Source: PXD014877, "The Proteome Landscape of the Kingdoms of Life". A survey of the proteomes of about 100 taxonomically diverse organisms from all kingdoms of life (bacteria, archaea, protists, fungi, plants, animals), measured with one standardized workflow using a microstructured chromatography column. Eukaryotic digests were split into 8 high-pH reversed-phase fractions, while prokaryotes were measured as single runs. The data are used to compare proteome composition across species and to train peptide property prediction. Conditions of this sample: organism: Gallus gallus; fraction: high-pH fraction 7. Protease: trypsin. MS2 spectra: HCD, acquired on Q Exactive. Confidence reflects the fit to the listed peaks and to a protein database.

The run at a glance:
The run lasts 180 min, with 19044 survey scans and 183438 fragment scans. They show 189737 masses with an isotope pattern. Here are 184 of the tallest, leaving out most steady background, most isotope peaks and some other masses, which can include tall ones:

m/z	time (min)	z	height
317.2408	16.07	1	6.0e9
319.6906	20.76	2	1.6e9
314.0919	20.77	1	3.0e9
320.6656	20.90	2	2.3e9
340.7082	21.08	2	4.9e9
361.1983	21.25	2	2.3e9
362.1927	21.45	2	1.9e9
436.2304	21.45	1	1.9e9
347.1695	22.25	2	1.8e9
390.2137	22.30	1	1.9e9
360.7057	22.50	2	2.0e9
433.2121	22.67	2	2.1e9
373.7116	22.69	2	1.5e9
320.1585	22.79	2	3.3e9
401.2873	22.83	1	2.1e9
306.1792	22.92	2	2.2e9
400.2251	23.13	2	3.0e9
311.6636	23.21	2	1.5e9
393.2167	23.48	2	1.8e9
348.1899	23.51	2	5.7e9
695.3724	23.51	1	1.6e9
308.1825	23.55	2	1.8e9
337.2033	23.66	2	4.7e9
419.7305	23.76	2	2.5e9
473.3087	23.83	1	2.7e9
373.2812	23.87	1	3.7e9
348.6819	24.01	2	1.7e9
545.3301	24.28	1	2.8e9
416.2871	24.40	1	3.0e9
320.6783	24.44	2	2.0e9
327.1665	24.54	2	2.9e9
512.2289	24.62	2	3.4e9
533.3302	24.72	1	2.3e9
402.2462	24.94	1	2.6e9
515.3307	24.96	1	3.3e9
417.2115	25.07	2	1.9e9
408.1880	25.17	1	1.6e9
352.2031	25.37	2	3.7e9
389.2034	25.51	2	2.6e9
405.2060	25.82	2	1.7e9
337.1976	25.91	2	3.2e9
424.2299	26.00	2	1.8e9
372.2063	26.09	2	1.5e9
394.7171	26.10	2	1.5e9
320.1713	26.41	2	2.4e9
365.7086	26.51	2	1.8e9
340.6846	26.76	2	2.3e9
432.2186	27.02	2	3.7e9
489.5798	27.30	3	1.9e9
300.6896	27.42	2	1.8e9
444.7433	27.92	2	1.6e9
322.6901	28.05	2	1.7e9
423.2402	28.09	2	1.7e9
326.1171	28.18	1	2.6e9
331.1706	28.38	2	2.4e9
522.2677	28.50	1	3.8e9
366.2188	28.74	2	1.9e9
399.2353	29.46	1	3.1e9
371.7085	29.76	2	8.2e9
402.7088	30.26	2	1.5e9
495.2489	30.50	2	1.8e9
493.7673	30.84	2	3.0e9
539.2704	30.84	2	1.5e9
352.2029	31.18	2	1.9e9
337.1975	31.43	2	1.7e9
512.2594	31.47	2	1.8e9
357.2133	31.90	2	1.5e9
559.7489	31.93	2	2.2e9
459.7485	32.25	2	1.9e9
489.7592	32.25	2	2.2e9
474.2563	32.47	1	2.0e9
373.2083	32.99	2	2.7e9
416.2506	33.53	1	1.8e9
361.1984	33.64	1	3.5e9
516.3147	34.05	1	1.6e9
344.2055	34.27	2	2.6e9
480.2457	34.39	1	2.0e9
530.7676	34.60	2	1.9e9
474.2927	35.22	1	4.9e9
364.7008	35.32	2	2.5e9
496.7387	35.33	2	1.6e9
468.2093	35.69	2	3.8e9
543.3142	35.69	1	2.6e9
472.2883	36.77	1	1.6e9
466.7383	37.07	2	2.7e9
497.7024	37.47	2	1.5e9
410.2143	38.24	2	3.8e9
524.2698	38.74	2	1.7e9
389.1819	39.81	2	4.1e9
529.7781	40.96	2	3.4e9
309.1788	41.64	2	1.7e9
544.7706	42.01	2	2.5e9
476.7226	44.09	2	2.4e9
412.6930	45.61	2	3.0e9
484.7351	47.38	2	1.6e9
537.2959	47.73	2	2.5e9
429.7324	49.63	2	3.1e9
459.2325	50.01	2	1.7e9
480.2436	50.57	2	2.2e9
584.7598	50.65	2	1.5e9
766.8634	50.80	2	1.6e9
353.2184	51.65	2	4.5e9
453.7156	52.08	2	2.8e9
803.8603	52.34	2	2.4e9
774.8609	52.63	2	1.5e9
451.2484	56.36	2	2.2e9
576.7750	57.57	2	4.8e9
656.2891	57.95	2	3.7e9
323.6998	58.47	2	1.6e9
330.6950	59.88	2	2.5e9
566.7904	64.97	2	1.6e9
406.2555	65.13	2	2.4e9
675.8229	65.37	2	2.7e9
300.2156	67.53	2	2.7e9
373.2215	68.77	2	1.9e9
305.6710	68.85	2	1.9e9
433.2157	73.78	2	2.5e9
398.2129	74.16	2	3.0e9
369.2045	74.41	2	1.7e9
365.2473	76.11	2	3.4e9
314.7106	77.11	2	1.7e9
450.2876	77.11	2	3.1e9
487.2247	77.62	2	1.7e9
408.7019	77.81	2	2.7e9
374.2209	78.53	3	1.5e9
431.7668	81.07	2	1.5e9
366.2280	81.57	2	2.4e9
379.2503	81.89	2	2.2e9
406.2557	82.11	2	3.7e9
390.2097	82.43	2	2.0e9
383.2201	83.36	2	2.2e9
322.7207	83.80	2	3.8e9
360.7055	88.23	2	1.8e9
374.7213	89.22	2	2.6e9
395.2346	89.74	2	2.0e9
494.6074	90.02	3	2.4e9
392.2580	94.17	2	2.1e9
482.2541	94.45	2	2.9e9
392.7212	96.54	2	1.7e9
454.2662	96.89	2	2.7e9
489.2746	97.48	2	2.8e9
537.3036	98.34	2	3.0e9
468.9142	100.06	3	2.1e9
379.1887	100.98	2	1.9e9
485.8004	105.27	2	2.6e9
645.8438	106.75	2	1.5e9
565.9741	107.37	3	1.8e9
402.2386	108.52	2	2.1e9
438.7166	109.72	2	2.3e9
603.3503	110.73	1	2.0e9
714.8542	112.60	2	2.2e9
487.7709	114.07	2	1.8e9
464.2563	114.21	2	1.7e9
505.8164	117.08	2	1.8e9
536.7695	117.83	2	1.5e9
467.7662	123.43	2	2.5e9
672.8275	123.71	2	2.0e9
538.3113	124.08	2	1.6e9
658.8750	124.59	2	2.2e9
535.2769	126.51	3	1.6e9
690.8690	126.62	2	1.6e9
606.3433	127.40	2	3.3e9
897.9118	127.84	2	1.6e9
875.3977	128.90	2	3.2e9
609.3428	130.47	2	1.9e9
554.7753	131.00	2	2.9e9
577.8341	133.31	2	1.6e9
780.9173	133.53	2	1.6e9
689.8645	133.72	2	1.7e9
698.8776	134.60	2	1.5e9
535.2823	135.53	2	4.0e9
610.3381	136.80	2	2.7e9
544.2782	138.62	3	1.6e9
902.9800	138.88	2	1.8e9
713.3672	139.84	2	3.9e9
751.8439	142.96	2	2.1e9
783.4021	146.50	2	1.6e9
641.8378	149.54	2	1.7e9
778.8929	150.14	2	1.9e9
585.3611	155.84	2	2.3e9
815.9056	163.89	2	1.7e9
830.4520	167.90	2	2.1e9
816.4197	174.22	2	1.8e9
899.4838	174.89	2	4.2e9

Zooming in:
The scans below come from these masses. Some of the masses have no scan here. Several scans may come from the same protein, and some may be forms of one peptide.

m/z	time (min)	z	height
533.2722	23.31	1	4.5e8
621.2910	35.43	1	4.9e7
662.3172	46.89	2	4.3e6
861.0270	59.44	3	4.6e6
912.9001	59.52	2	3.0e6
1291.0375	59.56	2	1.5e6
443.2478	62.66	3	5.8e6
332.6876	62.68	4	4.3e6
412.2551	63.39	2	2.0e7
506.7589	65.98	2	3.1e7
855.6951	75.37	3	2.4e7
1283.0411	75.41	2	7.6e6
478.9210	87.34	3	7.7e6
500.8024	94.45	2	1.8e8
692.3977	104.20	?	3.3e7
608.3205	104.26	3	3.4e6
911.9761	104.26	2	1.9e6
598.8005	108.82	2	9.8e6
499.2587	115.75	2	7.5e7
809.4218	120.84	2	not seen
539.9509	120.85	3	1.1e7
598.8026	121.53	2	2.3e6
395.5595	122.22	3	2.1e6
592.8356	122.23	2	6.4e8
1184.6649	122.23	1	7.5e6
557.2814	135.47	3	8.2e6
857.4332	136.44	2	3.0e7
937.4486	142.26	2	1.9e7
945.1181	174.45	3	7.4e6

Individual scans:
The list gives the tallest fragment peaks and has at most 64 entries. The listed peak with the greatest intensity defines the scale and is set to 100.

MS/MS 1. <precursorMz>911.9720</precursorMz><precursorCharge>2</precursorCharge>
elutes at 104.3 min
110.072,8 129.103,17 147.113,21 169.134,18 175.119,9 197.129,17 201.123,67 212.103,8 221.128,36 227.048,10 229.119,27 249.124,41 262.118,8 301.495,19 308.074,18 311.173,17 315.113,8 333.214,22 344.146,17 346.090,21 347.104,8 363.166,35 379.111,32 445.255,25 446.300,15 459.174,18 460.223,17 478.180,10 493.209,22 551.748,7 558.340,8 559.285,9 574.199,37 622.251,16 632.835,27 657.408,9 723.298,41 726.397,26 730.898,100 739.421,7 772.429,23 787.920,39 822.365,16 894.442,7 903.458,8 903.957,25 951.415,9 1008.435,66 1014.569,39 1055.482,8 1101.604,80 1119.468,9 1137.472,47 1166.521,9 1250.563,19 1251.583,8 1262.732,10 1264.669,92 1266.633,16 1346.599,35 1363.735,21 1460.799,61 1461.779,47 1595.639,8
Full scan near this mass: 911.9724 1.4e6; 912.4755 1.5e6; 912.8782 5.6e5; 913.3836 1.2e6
Likeliest peptide: TFNPVYSGK(cam)DVIAQAR [likely, 75%]
Identified fragments:
int. PV-CO 169.134
y1 175.119
int. PV 197.129
int. NP 212.103
a2 221.128
b2 249.124
int. FN 262.118
int. NPV 311.173
b3 363.166
y4 445.255
b4 460.223
y5 558.340
b5 559.285
y11^2+ 632.835
y6 657.408
y13^2+ 730.898
y7 772.429
y14^2+ 787.920
precursor-NH3^2+ 903.458
y9 1014.569
y10 1101.604
y11 1264.669
y12 1363.735
y13 1460.799

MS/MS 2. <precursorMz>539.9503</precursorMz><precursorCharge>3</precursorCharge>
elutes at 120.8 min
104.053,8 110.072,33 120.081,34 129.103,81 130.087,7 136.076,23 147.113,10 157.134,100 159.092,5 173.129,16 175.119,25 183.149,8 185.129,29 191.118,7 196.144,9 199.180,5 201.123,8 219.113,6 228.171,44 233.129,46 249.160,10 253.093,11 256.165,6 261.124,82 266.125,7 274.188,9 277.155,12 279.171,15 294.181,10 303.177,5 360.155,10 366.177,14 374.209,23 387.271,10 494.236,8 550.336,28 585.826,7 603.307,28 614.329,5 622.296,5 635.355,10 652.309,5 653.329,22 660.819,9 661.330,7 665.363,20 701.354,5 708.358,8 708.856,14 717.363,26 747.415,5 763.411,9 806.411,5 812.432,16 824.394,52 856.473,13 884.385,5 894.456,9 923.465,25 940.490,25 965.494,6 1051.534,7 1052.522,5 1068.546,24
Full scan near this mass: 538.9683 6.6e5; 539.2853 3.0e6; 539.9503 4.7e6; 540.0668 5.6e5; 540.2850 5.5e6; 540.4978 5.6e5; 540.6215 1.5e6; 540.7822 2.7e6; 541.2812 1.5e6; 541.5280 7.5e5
Likeliest peptide: AILDHQQFDYIVR [near certain, 99%]
Identified fragments:
Imm-H 110.072
Imm-F 120.081
Imm-Y 136.076
a2 157.134
y1 175.119
b2 185.129
int. YI-CO 249.160
int. DH 253.093
int. HQ 266.125
y2 274.188
int. YI 277.155
int. LDH 366.177
y3 387.271
int. LDHQ 494.236
y4 550.336
y9^2+ 603.307
y10-NH3^2+ 652.309
y10^2+ 660.819
b6-NH3 661.330
y5 665.363
y11-H2O^2+ 708.358
y11-NH3^2+ 708.856
y11^2+ 717.363
b7 806.411
y6 812.432
y7-NH3 923.465
y7 940.490
y8 1068.546

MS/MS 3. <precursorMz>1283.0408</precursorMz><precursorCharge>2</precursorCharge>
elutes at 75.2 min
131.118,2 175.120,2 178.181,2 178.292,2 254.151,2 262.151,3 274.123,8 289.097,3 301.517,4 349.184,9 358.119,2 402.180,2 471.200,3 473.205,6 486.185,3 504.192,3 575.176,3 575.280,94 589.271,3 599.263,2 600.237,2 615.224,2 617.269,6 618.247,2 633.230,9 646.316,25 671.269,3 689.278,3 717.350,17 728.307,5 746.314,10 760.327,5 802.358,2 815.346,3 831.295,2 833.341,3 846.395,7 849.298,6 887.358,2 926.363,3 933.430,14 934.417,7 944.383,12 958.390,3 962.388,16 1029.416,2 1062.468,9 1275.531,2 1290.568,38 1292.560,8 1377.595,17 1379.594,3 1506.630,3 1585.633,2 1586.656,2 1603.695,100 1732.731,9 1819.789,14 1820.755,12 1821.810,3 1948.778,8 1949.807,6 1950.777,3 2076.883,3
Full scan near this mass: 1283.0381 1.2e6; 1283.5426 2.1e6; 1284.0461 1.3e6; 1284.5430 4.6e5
Likeliest peptide: IC(cam)AGSGAESEPESPMESEAAPESSR [near certain, 99%]
Identified fragments:
y1 175.120
y2 262.151
b2 274.123
int. C(cam)AG 289.097
y3 349.184
b4 402.180
b5-H2O 471.200
y5 575.280
b7-H2O 599.263
b7 617.269
y6 646.316
int. PESPME 671.269
y7 717.350
b8-H2O 728.307
b8 746.314
y15^2+ 802.358
b9-H2O 815.346
b9 833.341
y8 846.395
y9 933.430
b10-H2O 944.383
b10 962.388
y10 1062.468
b13 1275.531
y12 1290.568
y13 1377.595
y14 1506.630
y15-NH3 1586.656
y15 1603.695
y16 1732.731
y17 1819.789
y20 2076.883

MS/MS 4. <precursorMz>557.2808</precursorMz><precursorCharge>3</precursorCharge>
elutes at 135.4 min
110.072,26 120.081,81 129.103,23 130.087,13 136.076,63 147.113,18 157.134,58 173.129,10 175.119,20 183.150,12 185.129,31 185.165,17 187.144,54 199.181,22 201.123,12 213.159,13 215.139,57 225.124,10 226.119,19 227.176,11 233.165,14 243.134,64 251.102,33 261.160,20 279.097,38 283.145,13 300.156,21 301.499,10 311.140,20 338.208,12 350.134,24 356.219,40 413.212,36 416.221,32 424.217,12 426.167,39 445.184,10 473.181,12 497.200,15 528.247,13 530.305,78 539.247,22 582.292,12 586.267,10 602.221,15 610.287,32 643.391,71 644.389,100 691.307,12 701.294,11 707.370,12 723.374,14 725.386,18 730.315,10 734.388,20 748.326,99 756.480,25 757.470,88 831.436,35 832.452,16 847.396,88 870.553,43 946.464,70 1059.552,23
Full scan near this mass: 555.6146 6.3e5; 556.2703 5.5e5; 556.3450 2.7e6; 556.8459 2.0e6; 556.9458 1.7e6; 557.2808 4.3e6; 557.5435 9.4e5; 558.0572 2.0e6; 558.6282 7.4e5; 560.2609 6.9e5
Likeliest peptide: LADYFIVVGYDHEK selected as M+1 [near certain, 99%]
Identified fragments:
Imm-H 110.072
Imm-F 120.081
y1-H2O 129.103
y1-NH3 130.087
Imm-Y 136.076
y1 147.113
a2 157.134
b2 185.129
b3 300.156
int. ADY 350.134
y3 413.212
int. DYF 426.167
int. GYDH 473.181
int. ADYF 497.200
y4 528.247
a5 582.292
b5 610.287
y5 691.307
b6 723.374
y6-H2O 730.315
y6 748.326
y7 847.396
y8 946.464
y9 1059.552

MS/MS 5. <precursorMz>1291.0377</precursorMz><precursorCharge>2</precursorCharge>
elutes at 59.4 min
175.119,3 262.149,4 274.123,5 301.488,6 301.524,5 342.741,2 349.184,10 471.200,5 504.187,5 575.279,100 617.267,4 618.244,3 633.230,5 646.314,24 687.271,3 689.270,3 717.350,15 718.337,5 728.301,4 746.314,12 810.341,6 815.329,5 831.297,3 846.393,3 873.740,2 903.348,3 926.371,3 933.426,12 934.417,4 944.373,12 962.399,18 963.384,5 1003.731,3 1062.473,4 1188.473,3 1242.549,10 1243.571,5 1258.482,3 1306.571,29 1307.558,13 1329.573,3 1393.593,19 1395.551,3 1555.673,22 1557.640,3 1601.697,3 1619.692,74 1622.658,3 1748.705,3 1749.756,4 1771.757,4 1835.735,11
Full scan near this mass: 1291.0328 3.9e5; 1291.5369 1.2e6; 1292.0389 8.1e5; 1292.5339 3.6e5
Relative to scan 3, this peptide measures about 15.99 Da heavier. The peaks in common include that scan's y2, y3, y5, y6, y7, y8, y9 and y10. Moved by the same mass, divided by the ion's charge: scan 3's y12 to 1306.571, y13 to 1393.593, y15 to 1619.692, y15^2+ to 810.341, y16 to 1748.705.
Likeliest peptide: IC(cam)AGSGAESEPESPM(ox)ESEAAPESSR [near certain, 99%]
Identified fragments:
y1 175.119
y2 262.149
b2 274.123
y3 349.184
b5-H2O 471.200
y5 575.279
b7 617.267
y6 646.314
y7 717.350
b8-H2O 728.301
b8 746.314
y15^2+ 810.341
b9-H2O 815.329
y8 846.393
y9 933.426
b10-H2O 944.373
b10 962.399
y10 1062.473
b12 1188.473
y12 1306.571
y13 1393.593
y15-H2O 1601.697
y15 1619.692
y16 1748.705
y17-CH4SO 1771.757
y17 1835.735

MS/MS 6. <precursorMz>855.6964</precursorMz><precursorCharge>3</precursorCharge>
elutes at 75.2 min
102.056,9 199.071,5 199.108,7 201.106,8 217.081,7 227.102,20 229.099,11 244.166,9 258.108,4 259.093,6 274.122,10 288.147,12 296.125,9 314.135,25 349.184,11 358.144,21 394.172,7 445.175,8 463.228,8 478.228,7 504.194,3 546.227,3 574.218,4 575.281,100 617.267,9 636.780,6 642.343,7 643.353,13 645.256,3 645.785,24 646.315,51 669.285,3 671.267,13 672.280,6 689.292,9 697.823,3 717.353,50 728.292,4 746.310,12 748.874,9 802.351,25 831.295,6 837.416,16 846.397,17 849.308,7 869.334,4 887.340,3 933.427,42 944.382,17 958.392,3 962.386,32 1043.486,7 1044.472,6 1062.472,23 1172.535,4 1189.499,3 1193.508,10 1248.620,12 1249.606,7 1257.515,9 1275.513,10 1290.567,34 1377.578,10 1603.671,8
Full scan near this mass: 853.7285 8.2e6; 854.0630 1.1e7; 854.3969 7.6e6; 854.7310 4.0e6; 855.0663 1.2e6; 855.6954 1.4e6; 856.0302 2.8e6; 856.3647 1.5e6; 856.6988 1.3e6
Same neutral mass as scan 3, in a different charge state and at about the same time. Shared peaks include scan 3's y7, y8, y9, y10, y12, y13, y15 and y15^2+.
Likeliest peptide: IC(cam)AGSGAESEPESPMESEAAPESSR [near certain, 99%]
Identified fragments:
Imm-E 102.056
int. ES-H2O 199.071
int. EP-CO 199.108
int. PM-CO 201.106
int. ES 217.081
int. EP 227.102
int. PM 229.099
int. GAE 258.108
b2 274.122
y5^2+ 288.147
int. SEP-H2O 296.125
int. SEP 314.135
y3 349.184
int. PME 358.144
int. ESPM 445.175
y4 478.228
b6 546.227
int. PMESE 574.218
y5 575.281
b7 617.267
y12-H2O^2+ 636.780
int. PMESEA 645.256
y12^2+ 645.785
y6 646.315
int. PESPME 671.267
y13^2+ 689.292
y7 717.353
b8-H2O 728.292
b8 746.310
y15^2+ 802.351
y8 846.397
y9 933.427
b10-H2O 944.382
b10 962.386
y10-H2O 1044.472
y10 1062.472
y11 1193.508
b13-H2O 1257.515
b13 1275.513
y12 1290.567
y13 1377.578
y15 1603.671

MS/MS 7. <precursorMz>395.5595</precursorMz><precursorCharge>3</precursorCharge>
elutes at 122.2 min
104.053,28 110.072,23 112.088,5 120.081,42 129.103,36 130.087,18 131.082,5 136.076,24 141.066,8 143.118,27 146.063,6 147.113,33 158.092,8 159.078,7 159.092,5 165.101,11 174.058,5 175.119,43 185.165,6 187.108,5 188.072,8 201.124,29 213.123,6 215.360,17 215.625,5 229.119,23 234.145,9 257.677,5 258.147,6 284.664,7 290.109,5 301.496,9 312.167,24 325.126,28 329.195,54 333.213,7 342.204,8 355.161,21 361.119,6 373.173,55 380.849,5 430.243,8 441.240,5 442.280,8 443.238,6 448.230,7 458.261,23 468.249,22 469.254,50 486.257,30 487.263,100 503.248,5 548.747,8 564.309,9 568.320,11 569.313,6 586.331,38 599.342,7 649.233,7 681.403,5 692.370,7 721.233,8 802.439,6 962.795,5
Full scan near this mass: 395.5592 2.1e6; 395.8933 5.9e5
Likeliest peptide: SGIDILVGTPGR [near certain, 98%]
Identified fragments:
Imm-R-NH3 112.088
int. GT-CO 131.082
int. GT-H2O 141.066
y1-NH3 158.092
int. GT 159.078
y3^2+ 165.101
y1 175.119
int. ID-CO 201.124
y4^2+ 215.625
int. ID 229.119
b3 258.147
y6-H2O^2+ 284.664
y3-NH3 312.167
y3 329.195
int. IDI 342.204
b4-H2O 355.161
b4 373.173
y4 430.243
a5 458.261
b5-H2O 468.249
y5-H2O 469.254
b5 486.257
y5 487.263
y6-H2O 568.320
y6-NH3 569.313
y6 586.331
b6 599.342
y7-H2O 681.403

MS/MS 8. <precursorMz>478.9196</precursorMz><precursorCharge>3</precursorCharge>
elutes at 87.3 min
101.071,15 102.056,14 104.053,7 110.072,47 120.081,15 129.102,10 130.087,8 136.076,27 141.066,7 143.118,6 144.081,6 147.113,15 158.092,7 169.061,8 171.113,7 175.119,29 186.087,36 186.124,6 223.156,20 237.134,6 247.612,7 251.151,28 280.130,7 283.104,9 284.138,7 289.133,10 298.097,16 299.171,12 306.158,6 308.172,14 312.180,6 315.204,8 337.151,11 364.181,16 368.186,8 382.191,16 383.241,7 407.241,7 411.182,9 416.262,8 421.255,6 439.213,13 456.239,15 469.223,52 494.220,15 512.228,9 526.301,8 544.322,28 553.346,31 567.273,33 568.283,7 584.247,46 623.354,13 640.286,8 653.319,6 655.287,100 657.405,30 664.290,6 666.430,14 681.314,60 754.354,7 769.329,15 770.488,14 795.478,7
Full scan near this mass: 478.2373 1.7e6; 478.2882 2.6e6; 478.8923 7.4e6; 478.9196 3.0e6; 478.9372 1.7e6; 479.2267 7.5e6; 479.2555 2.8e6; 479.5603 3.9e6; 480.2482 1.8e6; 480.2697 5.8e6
Likeliest peptide: HC(cam)LTQELGLHVK [very likely, 90%]
Identified fragments:
Imm-Q 101.071
Imm-E 102.056
Imm-H 110.072
y1-H2O 129.102
y1-NH3 130.087
y1 147.113
b4-H2O^2+ 247.612
b2 298.097
y3 383.241
b3 411.182
b4-H2O 494.220
b4 512.228
y5 553.346
b5 640.286
y6 666.430
b6 769.329
y7 795.478
Likely interfering peptide: HIMGQNVADYMR (3+), giving y1 175.119, b2 251.151, y2 306.158, b3 382.191, b4 439.213, y3 469.223, b5 567.273, y4 584.247, y5 655.287, b6 681.314, y6 754.354

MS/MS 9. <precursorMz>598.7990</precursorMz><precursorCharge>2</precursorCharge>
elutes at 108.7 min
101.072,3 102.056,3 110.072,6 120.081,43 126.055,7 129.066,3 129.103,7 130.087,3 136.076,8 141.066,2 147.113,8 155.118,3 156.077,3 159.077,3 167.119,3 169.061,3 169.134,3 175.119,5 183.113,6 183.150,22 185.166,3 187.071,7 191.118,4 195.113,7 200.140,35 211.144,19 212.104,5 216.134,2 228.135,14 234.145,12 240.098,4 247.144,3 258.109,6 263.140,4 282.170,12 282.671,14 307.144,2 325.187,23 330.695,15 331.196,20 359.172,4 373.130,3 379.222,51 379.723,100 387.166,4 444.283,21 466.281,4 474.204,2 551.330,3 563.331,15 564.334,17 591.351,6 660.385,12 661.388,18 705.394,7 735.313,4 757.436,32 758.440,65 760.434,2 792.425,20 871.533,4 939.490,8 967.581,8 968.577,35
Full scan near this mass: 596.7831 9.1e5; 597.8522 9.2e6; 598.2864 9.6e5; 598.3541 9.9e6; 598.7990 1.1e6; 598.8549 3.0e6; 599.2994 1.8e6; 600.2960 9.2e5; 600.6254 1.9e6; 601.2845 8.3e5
Likeliest peptide: EGAFSNFPISK [near certain, 99%]
Identified fragments:
a1 102.056
Imm-F 120.081
y1-H2O 129.103
y1-NH3 130.087
y1 147.113
a2 159.077
b2-H2O 169.061
b2 187.071
y2-H2O 216.134
y2 234.145
b3-H2O 240.098
b3 258.109
int. NFP 359.172
b4-H2O 387.166
y4 444.283
y5 591.351
y6 705.394
b7-H2O 735.313
y7 792.425
y8 939.490
Likely interfering peptide: NLPLPPPPPPR (2+), giving y1 175.119, b2 228.135, b3 325.187, y4 466.281, y5 563.331, y6 660.385, y7 757.436

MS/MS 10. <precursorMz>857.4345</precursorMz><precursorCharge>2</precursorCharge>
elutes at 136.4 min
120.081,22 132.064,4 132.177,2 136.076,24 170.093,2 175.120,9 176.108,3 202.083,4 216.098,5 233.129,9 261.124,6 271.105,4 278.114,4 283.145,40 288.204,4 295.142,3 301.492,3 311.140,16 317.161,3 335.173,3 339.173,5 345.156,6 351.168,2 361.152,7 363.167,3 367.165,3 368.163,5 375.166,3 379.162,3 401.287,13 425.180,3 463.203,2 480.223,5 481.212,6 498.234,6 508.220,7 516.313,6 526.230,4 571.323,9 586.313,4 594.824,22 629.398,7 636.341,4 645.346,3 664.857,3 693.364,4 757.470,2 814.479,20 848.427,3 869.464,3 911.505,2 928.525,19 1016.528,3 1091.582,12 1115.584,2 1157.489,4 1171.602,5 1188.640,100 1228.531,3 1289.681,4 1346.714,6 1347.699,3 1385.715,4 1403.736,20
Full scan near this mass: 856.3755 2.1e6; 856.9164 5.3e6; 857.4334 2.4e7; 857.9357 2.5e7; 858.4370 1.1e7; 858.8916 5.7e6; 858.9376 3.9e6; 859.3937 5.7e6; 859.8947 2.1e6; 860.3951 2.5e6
Likeliest peptide: FYGGTPYNGQIDLIR [near certain, 99%]
Identified fragments:
Imm-F 120.081
Imm-Y 136.076
y1 175.120
int. GGT 216.098
int. PY-CO 233.129
int. PY 261.124
int. YN 278.114
a2 283.145
y2 288.204
b2 311.140
b3 368.163
int. PYN 375.166
int. YGGT 379.162
y3 401.287
b4 425.180
a5 498.234
b5-H2O 508.220
y4 516.313
b5 526.230
y10-NH3^2+ 586.313
y10^2+ 594.824
y5 629.398
y11-H2O^2+ 636.341
y11^2+ 645.346
y12-H2O^2+ 664.857
y13-H2O^2+ 693.364
y6 757.470
y7 814.479
precursor-H2O^2+ 848.427
y8-NH3 911.505
y8 928.525
y9 1091.582
y10-NH3 1171.602
y10 1188.640
y11 1289.681
y12 1346.714
y13-H2O 1385.715
y13 1403.736

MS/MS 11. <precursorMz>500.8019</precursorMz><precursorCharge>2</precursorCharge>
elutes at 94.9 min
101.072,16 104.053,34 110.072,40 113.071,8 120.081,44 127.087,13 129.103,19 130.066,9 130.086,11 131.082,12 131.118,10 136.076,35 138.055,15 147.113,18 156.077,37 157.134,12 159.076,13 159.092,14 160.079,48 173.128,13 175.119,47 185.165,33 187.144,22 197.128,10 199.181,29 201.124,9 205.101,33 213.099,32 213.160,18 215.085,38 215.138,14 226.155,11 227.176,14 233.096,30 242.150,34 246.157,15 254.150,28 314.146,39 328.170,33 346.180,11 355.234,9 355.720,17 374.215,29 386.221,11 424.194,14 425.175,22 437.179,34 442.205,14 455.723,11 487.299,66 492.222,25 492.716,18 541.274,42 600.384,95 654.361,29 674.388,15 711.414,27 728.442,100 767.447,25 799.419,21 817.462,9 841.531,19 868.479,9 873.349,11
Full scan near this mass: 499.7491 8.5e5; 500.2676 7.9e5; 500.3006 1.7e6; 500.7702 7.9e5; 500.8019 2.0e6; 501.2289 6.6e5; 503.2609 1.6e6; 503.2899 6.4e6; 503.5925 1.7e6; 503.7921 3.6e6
Likeliest peptide: GTIQLLQAR selected as M+1 [near certain, 99%]
Identified fragments:
Imm-Q 101.072
a2 131.082
b2 159.076
y1 175.119
y2 246.157
b3-H2O 254.150
int. IQL 355.234
y3 374.215
y4 487.299
y5 600.384
y6-NH3 711.414
y6 728.442
y7 841.531

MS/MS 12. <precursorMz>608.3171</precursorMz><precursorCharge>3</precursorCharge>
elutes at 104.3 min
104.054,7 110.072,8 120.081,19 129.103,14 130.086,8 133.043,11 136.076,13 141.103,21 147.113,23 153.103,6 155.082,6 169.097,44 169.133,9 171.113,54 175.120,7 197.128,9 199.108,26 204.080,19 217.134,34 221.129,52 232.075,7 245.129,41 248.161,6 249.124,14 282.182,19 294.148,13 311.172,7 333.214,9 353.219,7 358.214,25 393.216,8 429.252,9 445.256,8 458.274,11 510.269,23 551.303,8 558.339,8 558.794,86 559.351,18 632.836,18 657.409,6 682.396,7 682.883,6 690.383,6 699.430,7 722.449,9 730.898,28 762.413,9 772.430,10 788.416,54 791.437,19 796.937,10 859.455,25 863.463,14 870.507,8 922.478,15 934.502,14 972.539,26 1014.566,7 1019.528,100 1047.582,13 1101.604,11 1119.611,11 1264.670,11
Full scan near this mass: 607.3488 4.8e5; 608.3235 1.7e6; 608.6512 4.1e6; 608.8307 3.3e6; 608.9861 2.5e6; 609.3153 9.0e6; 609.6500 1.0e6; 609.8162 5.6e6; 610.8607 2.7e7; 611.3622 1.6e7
Likeliest peptide: TFNPVYSGK(cam)DVIAQAR [likely, 75%]
Identified fragments:
Imm-F 120.081
Imm-Y 136.076
y1 175.120
a2 221.129
b2 249.124
y4 445.256
y10^2+ 551.303
y5 558.339
y11^2+ 632.836
y6 657.409
y13^2+ 730.898
y7 772.430
y9 1014.566
y10 1101.604
y11 1264.670

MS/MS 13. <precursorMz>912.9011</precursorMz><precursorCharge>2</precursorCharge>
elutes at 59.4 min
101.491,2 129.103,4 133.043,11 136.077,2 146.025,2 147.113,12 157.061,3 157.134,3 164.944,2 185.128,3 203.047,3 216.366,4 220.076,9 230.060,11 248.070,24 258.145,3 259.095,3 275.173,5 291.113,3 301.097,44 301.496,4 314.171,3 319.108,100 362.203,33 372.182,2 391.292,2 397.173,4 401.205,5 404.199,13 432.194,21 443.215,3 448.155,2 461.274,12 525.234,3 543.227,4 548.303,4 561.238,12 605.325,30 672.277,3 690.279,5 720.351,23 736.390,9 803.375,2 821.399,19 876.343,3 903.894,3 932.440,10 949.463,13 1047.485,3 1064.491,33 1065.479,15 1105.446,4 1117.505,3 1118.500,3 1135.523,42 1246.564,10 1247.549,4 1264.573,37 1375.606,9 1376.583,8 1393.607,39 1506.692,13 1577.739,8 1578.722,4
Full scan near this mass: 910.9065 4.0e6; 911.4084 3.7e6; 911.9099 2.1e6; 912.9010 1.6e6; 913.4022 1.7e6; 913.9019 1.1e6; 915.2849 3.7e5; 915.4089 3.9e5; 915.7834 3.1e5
Likeliest peptide: C(cam)SALEEADQTDGSVSQK [near certain, 99%]
Identified fragments:
y1-H2O 129.103
a1 133.043
y1 147.113
int. AL-CO 157.134
int. AL 185.128
a2 220.076
b2-H2O 230.060
b2 248.070
y2-NH3 258.145
int. EE 259.095
y2 275.173
a3 291.113
b3-H2O 301.097
int. ALE 314.171
b3 319.108
y3 362.203
int. SALE 401.205
a4 404.199
b4 432.194
int. ALEE 443.215
y4 461.274
b5-H2O 543.227
y5 548.303
b5 561.238
y6 605.325
b6-H2O 672.277
b6 690.279
y7 720.351
y8 821.399
b8 876.343
precursor-H2O^2+ 903.894
y9-NH3 932.440
y9 949.463
y10 1064.491
b10 1105.446
y11-H2O 1117.505
y11-NH3 1118.500
y11 1135.523
y12-H2O 1246.564
y12-NH3 1247.549
y12 1264.573
y13-H2O 1375.606
y13-NH3 1376.583
y13 1393.607
y14 1506.692
y15 1577.739

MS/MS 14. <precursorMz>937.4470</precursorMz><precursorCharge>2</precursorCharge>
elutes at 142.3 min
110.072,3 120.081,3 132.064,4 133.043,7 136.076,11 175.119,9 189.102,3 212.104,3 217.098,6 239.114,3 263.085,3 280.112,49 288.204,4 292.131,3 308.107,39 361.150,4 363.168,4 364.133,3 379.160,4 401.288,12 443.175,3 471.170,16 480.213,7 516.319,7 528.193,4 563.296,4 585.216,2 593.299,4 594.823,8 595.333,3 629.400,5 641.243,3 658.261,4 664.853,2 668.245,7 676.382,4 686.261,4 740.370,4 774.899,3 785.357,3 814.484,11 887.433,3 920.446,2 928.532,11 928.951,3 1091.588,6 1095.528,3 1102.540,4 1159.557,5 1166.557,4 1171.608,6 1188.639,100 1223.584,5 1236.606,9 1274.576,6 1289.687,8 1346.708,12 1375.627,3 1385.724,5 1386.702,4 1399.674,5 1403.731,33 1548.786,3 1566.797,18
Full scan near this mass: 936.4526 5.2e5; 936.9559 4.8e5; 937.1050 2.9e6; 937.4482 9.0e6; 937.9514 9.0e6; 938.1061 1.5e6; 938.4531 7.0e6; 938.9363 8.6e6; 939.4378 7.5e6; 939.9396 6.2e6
Against scan 10, the neutral mass is about 160.03 Da heavier. The peaks in common include that scan's y7, y8, y9, y10, y10^2+, y11, y12 and y13. Moved by the same mass: that scan's b2 to 471.170 (b3 here), b3 to 528.193 (b4 here), b4 to 585.216 (b5 here), b5 to 686.261 (b6 here).
Likeliest peptide: C(cam)FYGGTPYNGQIDLIR [near certain, 99%]
Identified fragments:
Imm-F 120.081
a1 133.043
Imm-Y 136.076
y1 175.119
a2 280.112
y2 288.204
b2 308.107
int. YGGT 379.160
y3 401.288
a3 443.175
b3 471.170
y4 516.319
b4 528.193
b5 585.216
y10^2+ 594.823
y5 629.400
y12-H2O^2+ 664.853
b6-H2O 668.245
b6 686.261
y14-H2O^2+ 774.899
y7 814.484
y8 928.532
y9 1091.588
y10-NH3 1171.608
y10 1188.639
y11 1289.687
y12 1346.708
y13-H2O 1385.724
y13-NH3 1386.702
y13 1403.731
y14-H2O 1548.786
y14 1566.797

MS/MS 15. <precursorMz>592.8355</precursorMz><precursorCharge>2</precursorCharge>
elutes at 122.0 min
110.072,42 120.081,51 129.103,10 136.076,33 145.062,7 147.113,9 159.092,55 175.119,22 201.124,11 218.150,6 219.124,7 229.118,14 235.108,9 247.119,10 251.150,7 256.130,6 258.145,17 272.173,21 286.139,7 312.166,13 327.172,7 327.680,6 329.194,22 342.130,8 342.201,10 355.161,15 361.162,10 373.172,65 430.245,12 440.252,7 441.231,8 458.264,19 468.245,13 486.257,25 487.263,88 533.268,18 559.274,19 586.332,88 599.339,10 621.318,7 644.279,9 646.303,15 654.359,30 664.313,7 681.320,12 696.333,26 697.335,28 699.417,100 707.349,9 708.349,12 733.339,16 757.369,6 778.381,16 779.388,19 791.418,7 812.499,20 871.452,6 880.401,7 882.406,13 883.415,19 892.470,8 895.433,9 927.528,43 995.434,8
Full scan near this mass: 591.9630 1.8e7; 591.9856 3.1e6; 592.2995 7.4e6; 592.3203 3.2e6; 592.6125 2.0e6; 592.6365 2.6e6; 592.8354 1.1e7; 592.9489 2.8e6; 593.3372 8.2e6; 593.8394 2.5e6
Same neutral mass as scan 7, in a different charge state and at about the same time. Shared peaks include scan 7's b4, b5, b6, y1, y3, y4, y5 and y6.
Likeliest peptide: SGIDILVGTPGR [near certain, 99%]
Identified fragments:
b2 145.062
y1 175.119
int. ID-CO 201.124
int. ID 229.118
int. GTP 256.130
b3 258.145
int. GID 286.139
y3-NH3 312.166
y3 329.194
int. IDI 342.201
b4-H2O 355.161
b4 373.172
y4 430.245
a5 458.264
b5-H2O 468.245
b5 486.257
y5 487.263
y6 586.332
b6 599.339
y7 699.417
y8 812.499
y9 927.528
Likely interfering peptide: NLHGDGLALWYTQER (3+), giving y4 533.268, y5 696.333, b7 707.349, b8 778.381, y6 882.406

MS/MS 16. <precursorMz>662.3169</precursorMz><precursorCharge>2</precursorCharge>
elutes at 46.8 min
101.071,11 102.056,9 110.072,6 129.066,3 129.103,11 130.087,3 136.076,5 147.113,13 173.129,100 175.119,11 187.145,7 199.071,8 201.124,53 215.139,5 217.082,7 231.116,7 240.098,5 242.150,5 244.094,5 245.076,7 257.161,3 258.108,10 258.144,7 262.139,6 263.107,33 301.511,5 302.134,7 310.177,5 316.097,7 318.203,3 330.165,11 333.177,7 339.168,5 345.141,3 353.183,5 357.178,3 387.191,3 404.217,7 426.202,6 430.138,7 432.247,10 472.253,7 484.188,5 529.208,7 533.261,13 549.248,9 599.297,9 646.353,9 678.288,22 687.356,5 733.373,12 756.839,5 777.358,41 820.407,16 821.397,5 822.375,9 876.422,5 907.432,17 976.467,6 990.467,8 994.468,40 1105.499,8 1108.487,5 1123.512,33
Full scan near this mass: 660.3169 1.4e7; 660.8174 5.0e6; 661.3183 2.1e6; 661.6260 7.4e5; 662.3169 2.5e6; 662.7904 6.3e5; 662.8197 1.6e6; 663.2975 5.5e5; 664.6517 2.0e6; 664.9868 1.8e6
Likeliest peptide: SLESSSSIEQEK [near certain, 99%]
Identified fragments:
Imm-Q 101.071
Imm-E 102.056
y1-H2O 129.103
y1-NH3 130.087
y1 147.113
a2 173.129
int. ES-H2O 199.071
b2 201.124
int. ES 217.082
int. EQ-H2O 240.098
int. EQ 258.108
y2-H2O 258.144
b3 330.165
y3-NH3 387.191
y3 404.217
y4 533.261
y5 646.353
b7 678.288
y6 733.373
y7 820.407
y8 907.432
y9-H2O 976.467
y9 994.468
y10-H2O 1105.499
y10 1123.512

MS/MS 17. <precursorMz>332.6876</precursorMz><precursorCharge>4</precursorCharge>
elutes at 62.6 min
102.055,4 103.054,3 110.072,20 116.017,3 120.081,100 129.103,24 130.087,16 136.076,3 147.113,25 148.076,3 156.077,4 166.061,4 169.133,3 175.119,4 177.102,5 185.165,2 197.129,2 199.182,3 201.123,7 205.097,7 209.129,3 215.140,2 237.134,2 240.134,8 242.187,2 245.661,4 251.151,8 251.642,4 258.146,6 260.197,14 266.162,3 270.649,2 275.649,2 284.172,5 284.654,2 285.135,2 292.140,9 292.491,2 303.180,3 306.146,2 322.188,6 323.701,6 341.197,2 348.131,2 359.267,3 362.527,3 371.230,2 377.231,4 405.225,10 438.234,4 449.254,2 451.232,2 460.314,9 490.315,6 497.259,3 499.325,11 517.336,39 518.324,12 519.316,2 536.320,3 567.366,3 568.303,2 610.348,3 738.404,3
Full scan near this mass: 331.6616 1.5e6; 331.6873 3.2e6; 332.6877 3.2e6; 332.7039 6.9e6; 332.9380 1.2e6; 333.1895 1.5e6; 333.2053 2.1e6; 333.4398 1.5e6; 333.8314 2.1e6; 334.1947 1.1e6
Likeliest peptide: IHAEPVIHFHK [near certain, 99%]
Identified fragments:
Imm-E 102.055
Imm-H 110.072
Imm-F 120.081
y1-H2O 129.103
y1-NH3 130.087
y1 147.113
int. PV-CO 169.133
int. PV 197.129
b2 251.151
y2-H2O 266.162
y2 284.172
y4^2+ 284.654
int. HF 285.135
b3 322.188
y5^2+ 341.197
b8^2+ 449.254
b4 451.232
y4 568.303

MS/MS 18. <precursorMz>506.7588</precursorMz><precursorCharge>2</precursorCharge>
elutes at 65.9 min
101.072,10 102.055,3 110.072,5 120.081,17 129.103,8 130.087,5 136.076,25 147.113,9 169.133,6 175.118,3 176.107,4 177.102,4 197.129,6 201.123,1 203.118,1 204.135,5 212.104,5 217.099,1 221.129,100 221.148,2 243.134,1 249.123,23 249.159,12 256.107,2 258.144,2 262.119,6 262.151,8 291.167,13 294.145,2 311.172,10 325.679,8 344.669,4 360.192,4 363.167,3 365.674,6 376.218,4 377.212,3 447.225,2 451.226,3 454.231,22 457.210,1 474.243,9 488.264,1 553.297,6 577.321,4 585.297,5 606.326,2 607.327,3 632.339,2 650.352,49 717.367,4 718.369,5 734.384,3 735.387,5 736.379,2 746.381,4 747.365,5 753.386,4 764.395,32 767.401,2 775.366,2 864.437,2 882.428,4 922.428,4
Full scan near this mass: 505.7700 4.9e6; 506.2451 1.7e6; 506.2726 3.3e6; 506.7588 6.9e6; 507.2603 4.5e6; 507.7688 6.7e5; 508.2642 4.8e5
Likeliest peptide: TFNPVYSGK [near certain, 99%]
Identified fragments:
Imm-F 120.081
y1-H2O 129.103
y1-NH3 130.087
Imm-Y 136.076
y1 147.113
int. PV-CO 169.133
int. PV 197.129
y2 204.135
int. NP 212.104
a2 221.129
b2 249.123
int. FN 262.119
y3 291.167
int. NPV 311.172
y6^2+ 325.679
int. PVY 360.192
b3 363.167
int. PVYS 447.225
y4 454.231
y5 553.297
y6-H2O 632.339
y6 650.352
y7-H2O 746.381
y7-NH3 747.365
y7 764.395

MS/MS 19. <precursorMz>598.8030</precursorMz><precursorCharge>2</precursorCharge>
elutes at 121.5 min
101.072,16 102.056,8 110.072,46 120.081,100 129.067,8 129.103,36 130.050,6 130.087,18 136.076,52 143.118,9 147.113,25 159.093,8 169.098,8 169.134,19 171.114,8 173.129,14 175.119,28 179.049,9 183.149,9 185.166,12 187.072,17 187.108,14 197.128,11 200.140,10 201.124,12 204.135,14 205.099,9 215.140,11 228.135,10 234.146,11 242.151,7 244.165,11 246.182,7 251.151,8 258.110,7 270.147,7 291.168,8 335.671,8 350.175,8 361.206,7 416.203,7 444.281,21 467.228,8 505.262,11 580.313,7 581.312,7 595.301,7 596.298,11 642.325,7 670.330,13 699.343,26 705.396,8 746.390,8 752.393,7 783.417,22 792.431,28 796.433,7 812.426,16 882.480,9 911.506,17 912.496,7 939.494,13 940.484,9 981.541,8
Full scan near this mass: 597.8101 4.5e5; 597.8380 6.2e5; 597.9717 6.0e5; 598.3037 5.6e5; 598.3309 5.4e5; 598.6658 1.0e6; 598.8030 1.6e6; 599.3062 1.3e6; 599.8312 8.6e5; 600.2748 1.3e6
Same precursor as scan 9, but 13 min later. Recurring here: scan 9's b2, b3, y1, y2, y4, y6, y7 and y8.
Likeliest peptide: EGAFSNFPISK [near certain, 99%]
Identified fragments:
a1 102.056
Imm-F 120.081
y1-H2O 129.103
y1-NH3 130.087
y1 147.113
b2 187.072
y2 234.146
b3 258.110
y4 444.281
y6 705.396
y7 792.431
y8 939.494

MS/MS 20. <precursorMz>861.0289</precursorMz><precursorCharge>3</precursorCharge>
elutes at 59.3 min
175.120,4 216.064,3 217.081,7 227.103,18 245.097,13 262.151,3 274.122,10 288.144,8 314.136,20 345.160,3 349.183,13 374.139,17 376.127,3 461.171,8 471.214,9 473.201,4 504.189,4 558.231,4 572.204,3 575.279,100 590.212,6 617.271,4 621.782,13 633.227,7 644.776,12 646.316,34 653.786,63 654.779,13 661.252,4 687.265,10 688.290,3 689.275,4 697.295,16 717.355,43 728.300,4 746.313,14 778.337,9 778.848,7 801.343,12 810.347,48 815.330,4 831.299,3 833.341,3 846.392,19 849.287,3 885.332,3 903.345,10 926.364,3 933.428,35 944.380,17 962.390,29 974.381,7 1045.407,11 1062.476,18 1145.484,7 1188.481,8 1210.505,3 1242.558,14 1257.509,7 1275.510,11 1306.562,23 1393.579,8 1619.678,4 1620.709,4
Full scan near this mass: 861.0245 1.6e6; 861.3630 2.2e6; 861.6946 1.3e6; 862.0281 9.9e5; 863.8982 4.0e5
The same neutral mass as scan 5, in a different charge state and at about the same time. The peaks in common include that scan's y7, y8, y9, y10, y12, y13, y15 and y15^2+.
Likeliest peptide: IC(cam)AGSGAESEPESPM(ox)ESEAAPESSR [near certain, 99%]
Identified fragments:
y1 175.120
int. ES 217.081
int. EP 227.103
int. PM(ox) 245.097
y2 262.151
b2 274.122
y5^2+ 288.144
int. SEP 314.136
b3 345.160
y3 349.183
int. PM(ox)E 374.139
int. C(cam)AGS 376.127
int. ESPM(ox) 461.171
y5 575.279
int. PM(ox)ESE 590.212
b7 617.271
y12-CH4SO^2+ 621.782
y12-H2O^2+ 644.776
y6 646.316
y12^2+ 653.786
int. PM(ox)ESEA 661.252
int. PESPM(ox)E 687.265
y13-H2O^2+ 688.290
y13^2+ 697.295
y7 717.355
b8-H2O 728.300
b8 746.313
y15-H2O^2+ 801.343
y15^2+ 810.347
b9-H2O 815.330
b9 833.341
y8 846.392
y9 933.428
b10-H2O 944.380
b10 962.390
y18-NH3^2+ 974.381
y10 1062.476
y23-H2O^2+ 1145.484
b12 1188.481
y12-CH4SO 1242.558
b13-H2O 1257.509
b13 1275.510
y12 1306.562
y13 1393.579
y15 1619.678

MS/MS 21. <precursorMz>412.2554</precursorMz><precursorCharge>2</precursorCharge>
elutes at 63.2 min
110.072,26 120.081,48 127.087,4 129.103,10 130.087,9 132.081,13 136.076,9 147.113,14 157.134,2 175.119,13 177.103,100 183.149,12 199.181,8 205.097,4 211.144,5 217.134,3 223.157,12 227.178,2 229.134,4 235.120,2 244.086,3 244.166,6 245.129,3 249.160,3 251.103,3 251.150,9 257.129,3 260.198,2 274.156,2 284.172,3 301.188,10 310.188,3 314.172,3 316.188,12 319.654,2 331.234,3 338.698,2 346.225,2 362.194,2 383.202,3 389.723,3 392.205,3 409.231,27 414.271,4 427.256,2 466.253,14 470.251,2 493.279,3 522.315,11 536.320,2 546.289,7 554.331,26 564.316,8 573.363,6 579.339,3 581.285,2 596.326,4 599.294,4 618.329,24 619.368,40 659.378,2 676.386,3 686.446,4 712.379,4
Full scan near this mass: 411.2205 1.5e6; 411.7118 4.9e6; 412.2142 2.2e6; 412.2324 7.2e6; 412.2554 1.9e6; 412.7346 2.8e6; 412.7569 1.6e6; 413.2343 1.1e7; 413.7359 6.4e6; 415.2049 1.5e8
Likeliest peptide: HLLEAIK [likely, 65%] or HILEALK [long shot, 25%]
Identified fragments for the first candidate:
Imm-H 110.072
y1-H2O 129.103
y1-NH3 130.087
y1 147.113
a2 223.157
b2 251.150
y2 260.198
y3 331.234
b3-H2O 346.225
b4 493.279
a5 536.320
b5 564.316
y5 573.363
y6 686.446

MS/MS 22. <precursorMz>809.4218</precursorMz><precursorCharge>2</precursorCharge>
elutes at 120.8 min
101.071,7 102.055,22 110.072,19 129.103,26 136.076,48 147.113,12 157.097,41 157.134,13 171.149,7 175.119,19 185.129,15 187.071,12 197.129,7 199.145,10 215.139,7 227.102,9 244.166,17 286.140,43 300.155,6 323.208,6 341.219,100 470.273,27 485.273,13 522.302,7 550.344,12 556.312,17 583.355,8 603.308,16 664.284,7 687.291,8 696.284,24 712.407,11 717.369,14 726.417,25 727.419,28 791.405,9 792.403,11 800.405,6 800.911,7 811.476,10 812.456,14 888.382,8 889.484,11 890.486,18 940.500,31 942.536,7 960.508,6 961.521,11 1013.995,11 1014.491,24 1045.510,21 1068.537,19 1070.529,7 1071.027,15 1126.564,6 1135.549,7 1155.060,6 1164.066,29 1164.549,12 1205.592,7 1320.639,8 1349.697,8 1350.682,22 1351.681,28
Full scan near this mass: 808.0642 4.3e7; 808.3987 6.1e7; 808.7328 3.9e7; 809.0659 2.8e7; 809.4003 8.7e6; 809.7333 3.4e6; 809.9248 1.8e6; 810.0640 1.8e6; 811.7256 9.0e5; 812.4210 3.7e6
The same neutral mass as scan 2, in a different charge state and at about the same time. The peaks in common include scan 2's b2, y1, y4, y7, y8, y9^2+ and y11^2+.
Likeliest peptide: AILDHQQFDYIVR [near certain, 99%]
Identified fragments:
Imm-Q 101.071
Imm-H 110.072
Imm-Y 136.076
a2 157.134
y1 175.119
b2 185.129
y4 550.344
y9^2+ 603.308
y11^2+ 717.369
precursor-H2O^2+ 800.405
precursor-NH3^2+ 800.911
y7 940.500
y8 1068.537
y9 1205.592
y10 1320.639

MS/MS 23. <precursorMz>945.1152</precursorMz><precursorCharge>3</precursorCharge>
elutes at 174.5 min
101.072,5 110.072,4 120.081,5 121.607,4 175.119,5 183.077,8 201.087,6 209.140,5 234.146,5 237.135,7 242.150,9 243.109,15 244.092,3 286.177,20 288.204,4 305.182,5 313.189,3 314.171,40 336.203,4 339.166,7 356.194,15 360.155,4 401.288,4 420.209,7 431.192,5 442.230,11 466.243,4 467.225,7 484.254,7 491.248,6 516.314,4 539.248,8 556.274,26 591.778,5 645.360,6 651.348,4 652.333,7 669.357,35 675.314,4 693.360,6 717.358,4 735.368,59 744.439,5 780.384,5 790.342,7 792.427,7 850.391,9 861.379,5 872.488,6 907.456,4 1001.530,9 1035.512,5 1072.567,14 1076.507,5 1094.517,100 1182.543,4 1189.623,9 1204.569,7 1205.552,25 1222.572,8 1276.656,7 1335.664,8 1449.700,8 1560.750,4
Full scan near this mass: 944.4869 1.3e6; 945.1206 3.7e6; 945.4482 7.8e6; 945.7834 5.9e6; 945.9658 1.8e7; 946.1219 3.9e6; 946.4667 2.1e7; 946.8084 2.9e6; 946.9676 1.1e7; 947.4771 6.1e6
Likeliest peptide: HVVLDEVDQM(ox)LDM(ox)GFAEQVEDILR [near certain, 99%]
Identified fragments:
Imm-Q 101.072
Imm-H 110.072
Imm-F 120.081
y1 175.119
a2 209.140
b2 237.135
y2 288.204
b3 336.203
y3 401.288
y4 516.314
b10^2+ 591.778
y5 645.360
b6 693.360
b7 792.427
y7 872.488
b8 907.456
y8 1001.530
b9 1035.512
y9 1072.567
b10 1182.543
y11 1276.656

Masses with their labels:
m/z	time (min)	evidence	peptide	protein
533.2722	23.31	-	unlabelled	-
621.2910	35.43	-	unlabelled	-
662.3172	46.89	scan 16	SLESSSSIEQEK	SBF2
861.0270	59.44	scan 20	IC(cam)AGSGAESEPESPM(ox)ESEAAPESSR	DDX21
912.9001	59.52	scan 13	C(cam)SALEEADQTDGSVSQK	SBF2
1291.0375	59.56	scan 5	IC(cam)AGSGAESEPESPM(ox)ESEAAPESSR	DDX21
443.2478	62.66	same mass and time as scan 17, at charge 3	IHAEPVIHFHK	SBF2
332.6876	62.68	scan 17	IHAEPVIHFHK	SBF2
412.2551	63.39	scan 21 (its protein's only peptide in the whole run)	HLLEAIK (I or L uncertain)	vcla (or a close relative) (rests on one peptide)
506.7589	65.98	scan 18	TFNPVYSGK	DDX21
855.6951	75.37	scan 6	IC(cam)AGSGAESEPESPMESEAAPESSR	DDX21
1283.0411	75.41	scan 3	IC(cam)AGSGAESEPESPMESEAAPESSR	DDX21
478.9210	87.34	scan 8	HC(cam)LTQELGLHVK	SBF2
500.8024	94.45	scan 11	GTIQLLQAR selected as M+1	DDX21
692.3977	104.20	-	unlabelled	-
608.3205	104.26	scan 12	TFNPVYSGK(cam)DVIAQAR (uncertain)	DDX21, if the peptide is right
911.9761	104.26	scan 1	TFNPVYSGK(cam)DVIAQAR (uncertain)	DDX21, if the peptide is right
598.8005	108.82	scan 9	EGAFSNFPISK	DDX21
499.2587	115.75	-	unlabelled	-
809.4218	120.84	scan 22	AILDHQQFDYIVR	SBF2
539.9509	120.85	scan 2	AILDHQQFDYIVR	SBF2
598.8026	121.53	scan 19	EGAFSNFPISK	DDX21
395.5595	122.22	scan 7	SGIDILVGTPGR	DDX21
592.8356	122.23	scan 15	SGIDILVGTPGR	DDX21
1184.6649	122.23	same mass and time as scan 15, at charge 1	SGIDILVGTPGR	DDX21
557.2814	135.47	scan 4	LADYFIVVGYDHEK selected as M+1	SBF2
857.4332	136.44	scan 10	FYGGTPYNGQIDLIR	DDX21
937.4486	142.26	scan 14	C(cam)FYGGTPYNGQIDLIR	DDX21
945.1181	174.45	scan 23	HVVLDEVDQM(ox)LDM(ox)GFAEQVEDILR	DDX21

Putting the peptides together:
- Scans 2, 4, 8, 13, 16, 17 and 22: 6 peptides of SET binding factor 2 (SBF2, A0A8V0ZNP8). These scans cover residues 4-17, 377-387, 584-595, 599-611, 1219-1230 and 1655-1671 of its 1901 residues.
- Scans 3, 5, 6, 7, 9, 10, 11, 14, 15, 18, 19, 20 and 23: 8 peptides of RNA helicase (DDX21, A0A8V0ZUQ0). These scans cover residues 7-31, 131-150, 162-170, 237-264 and 281-304 of its 712 residues. Scans 1 and 12 may belong here too.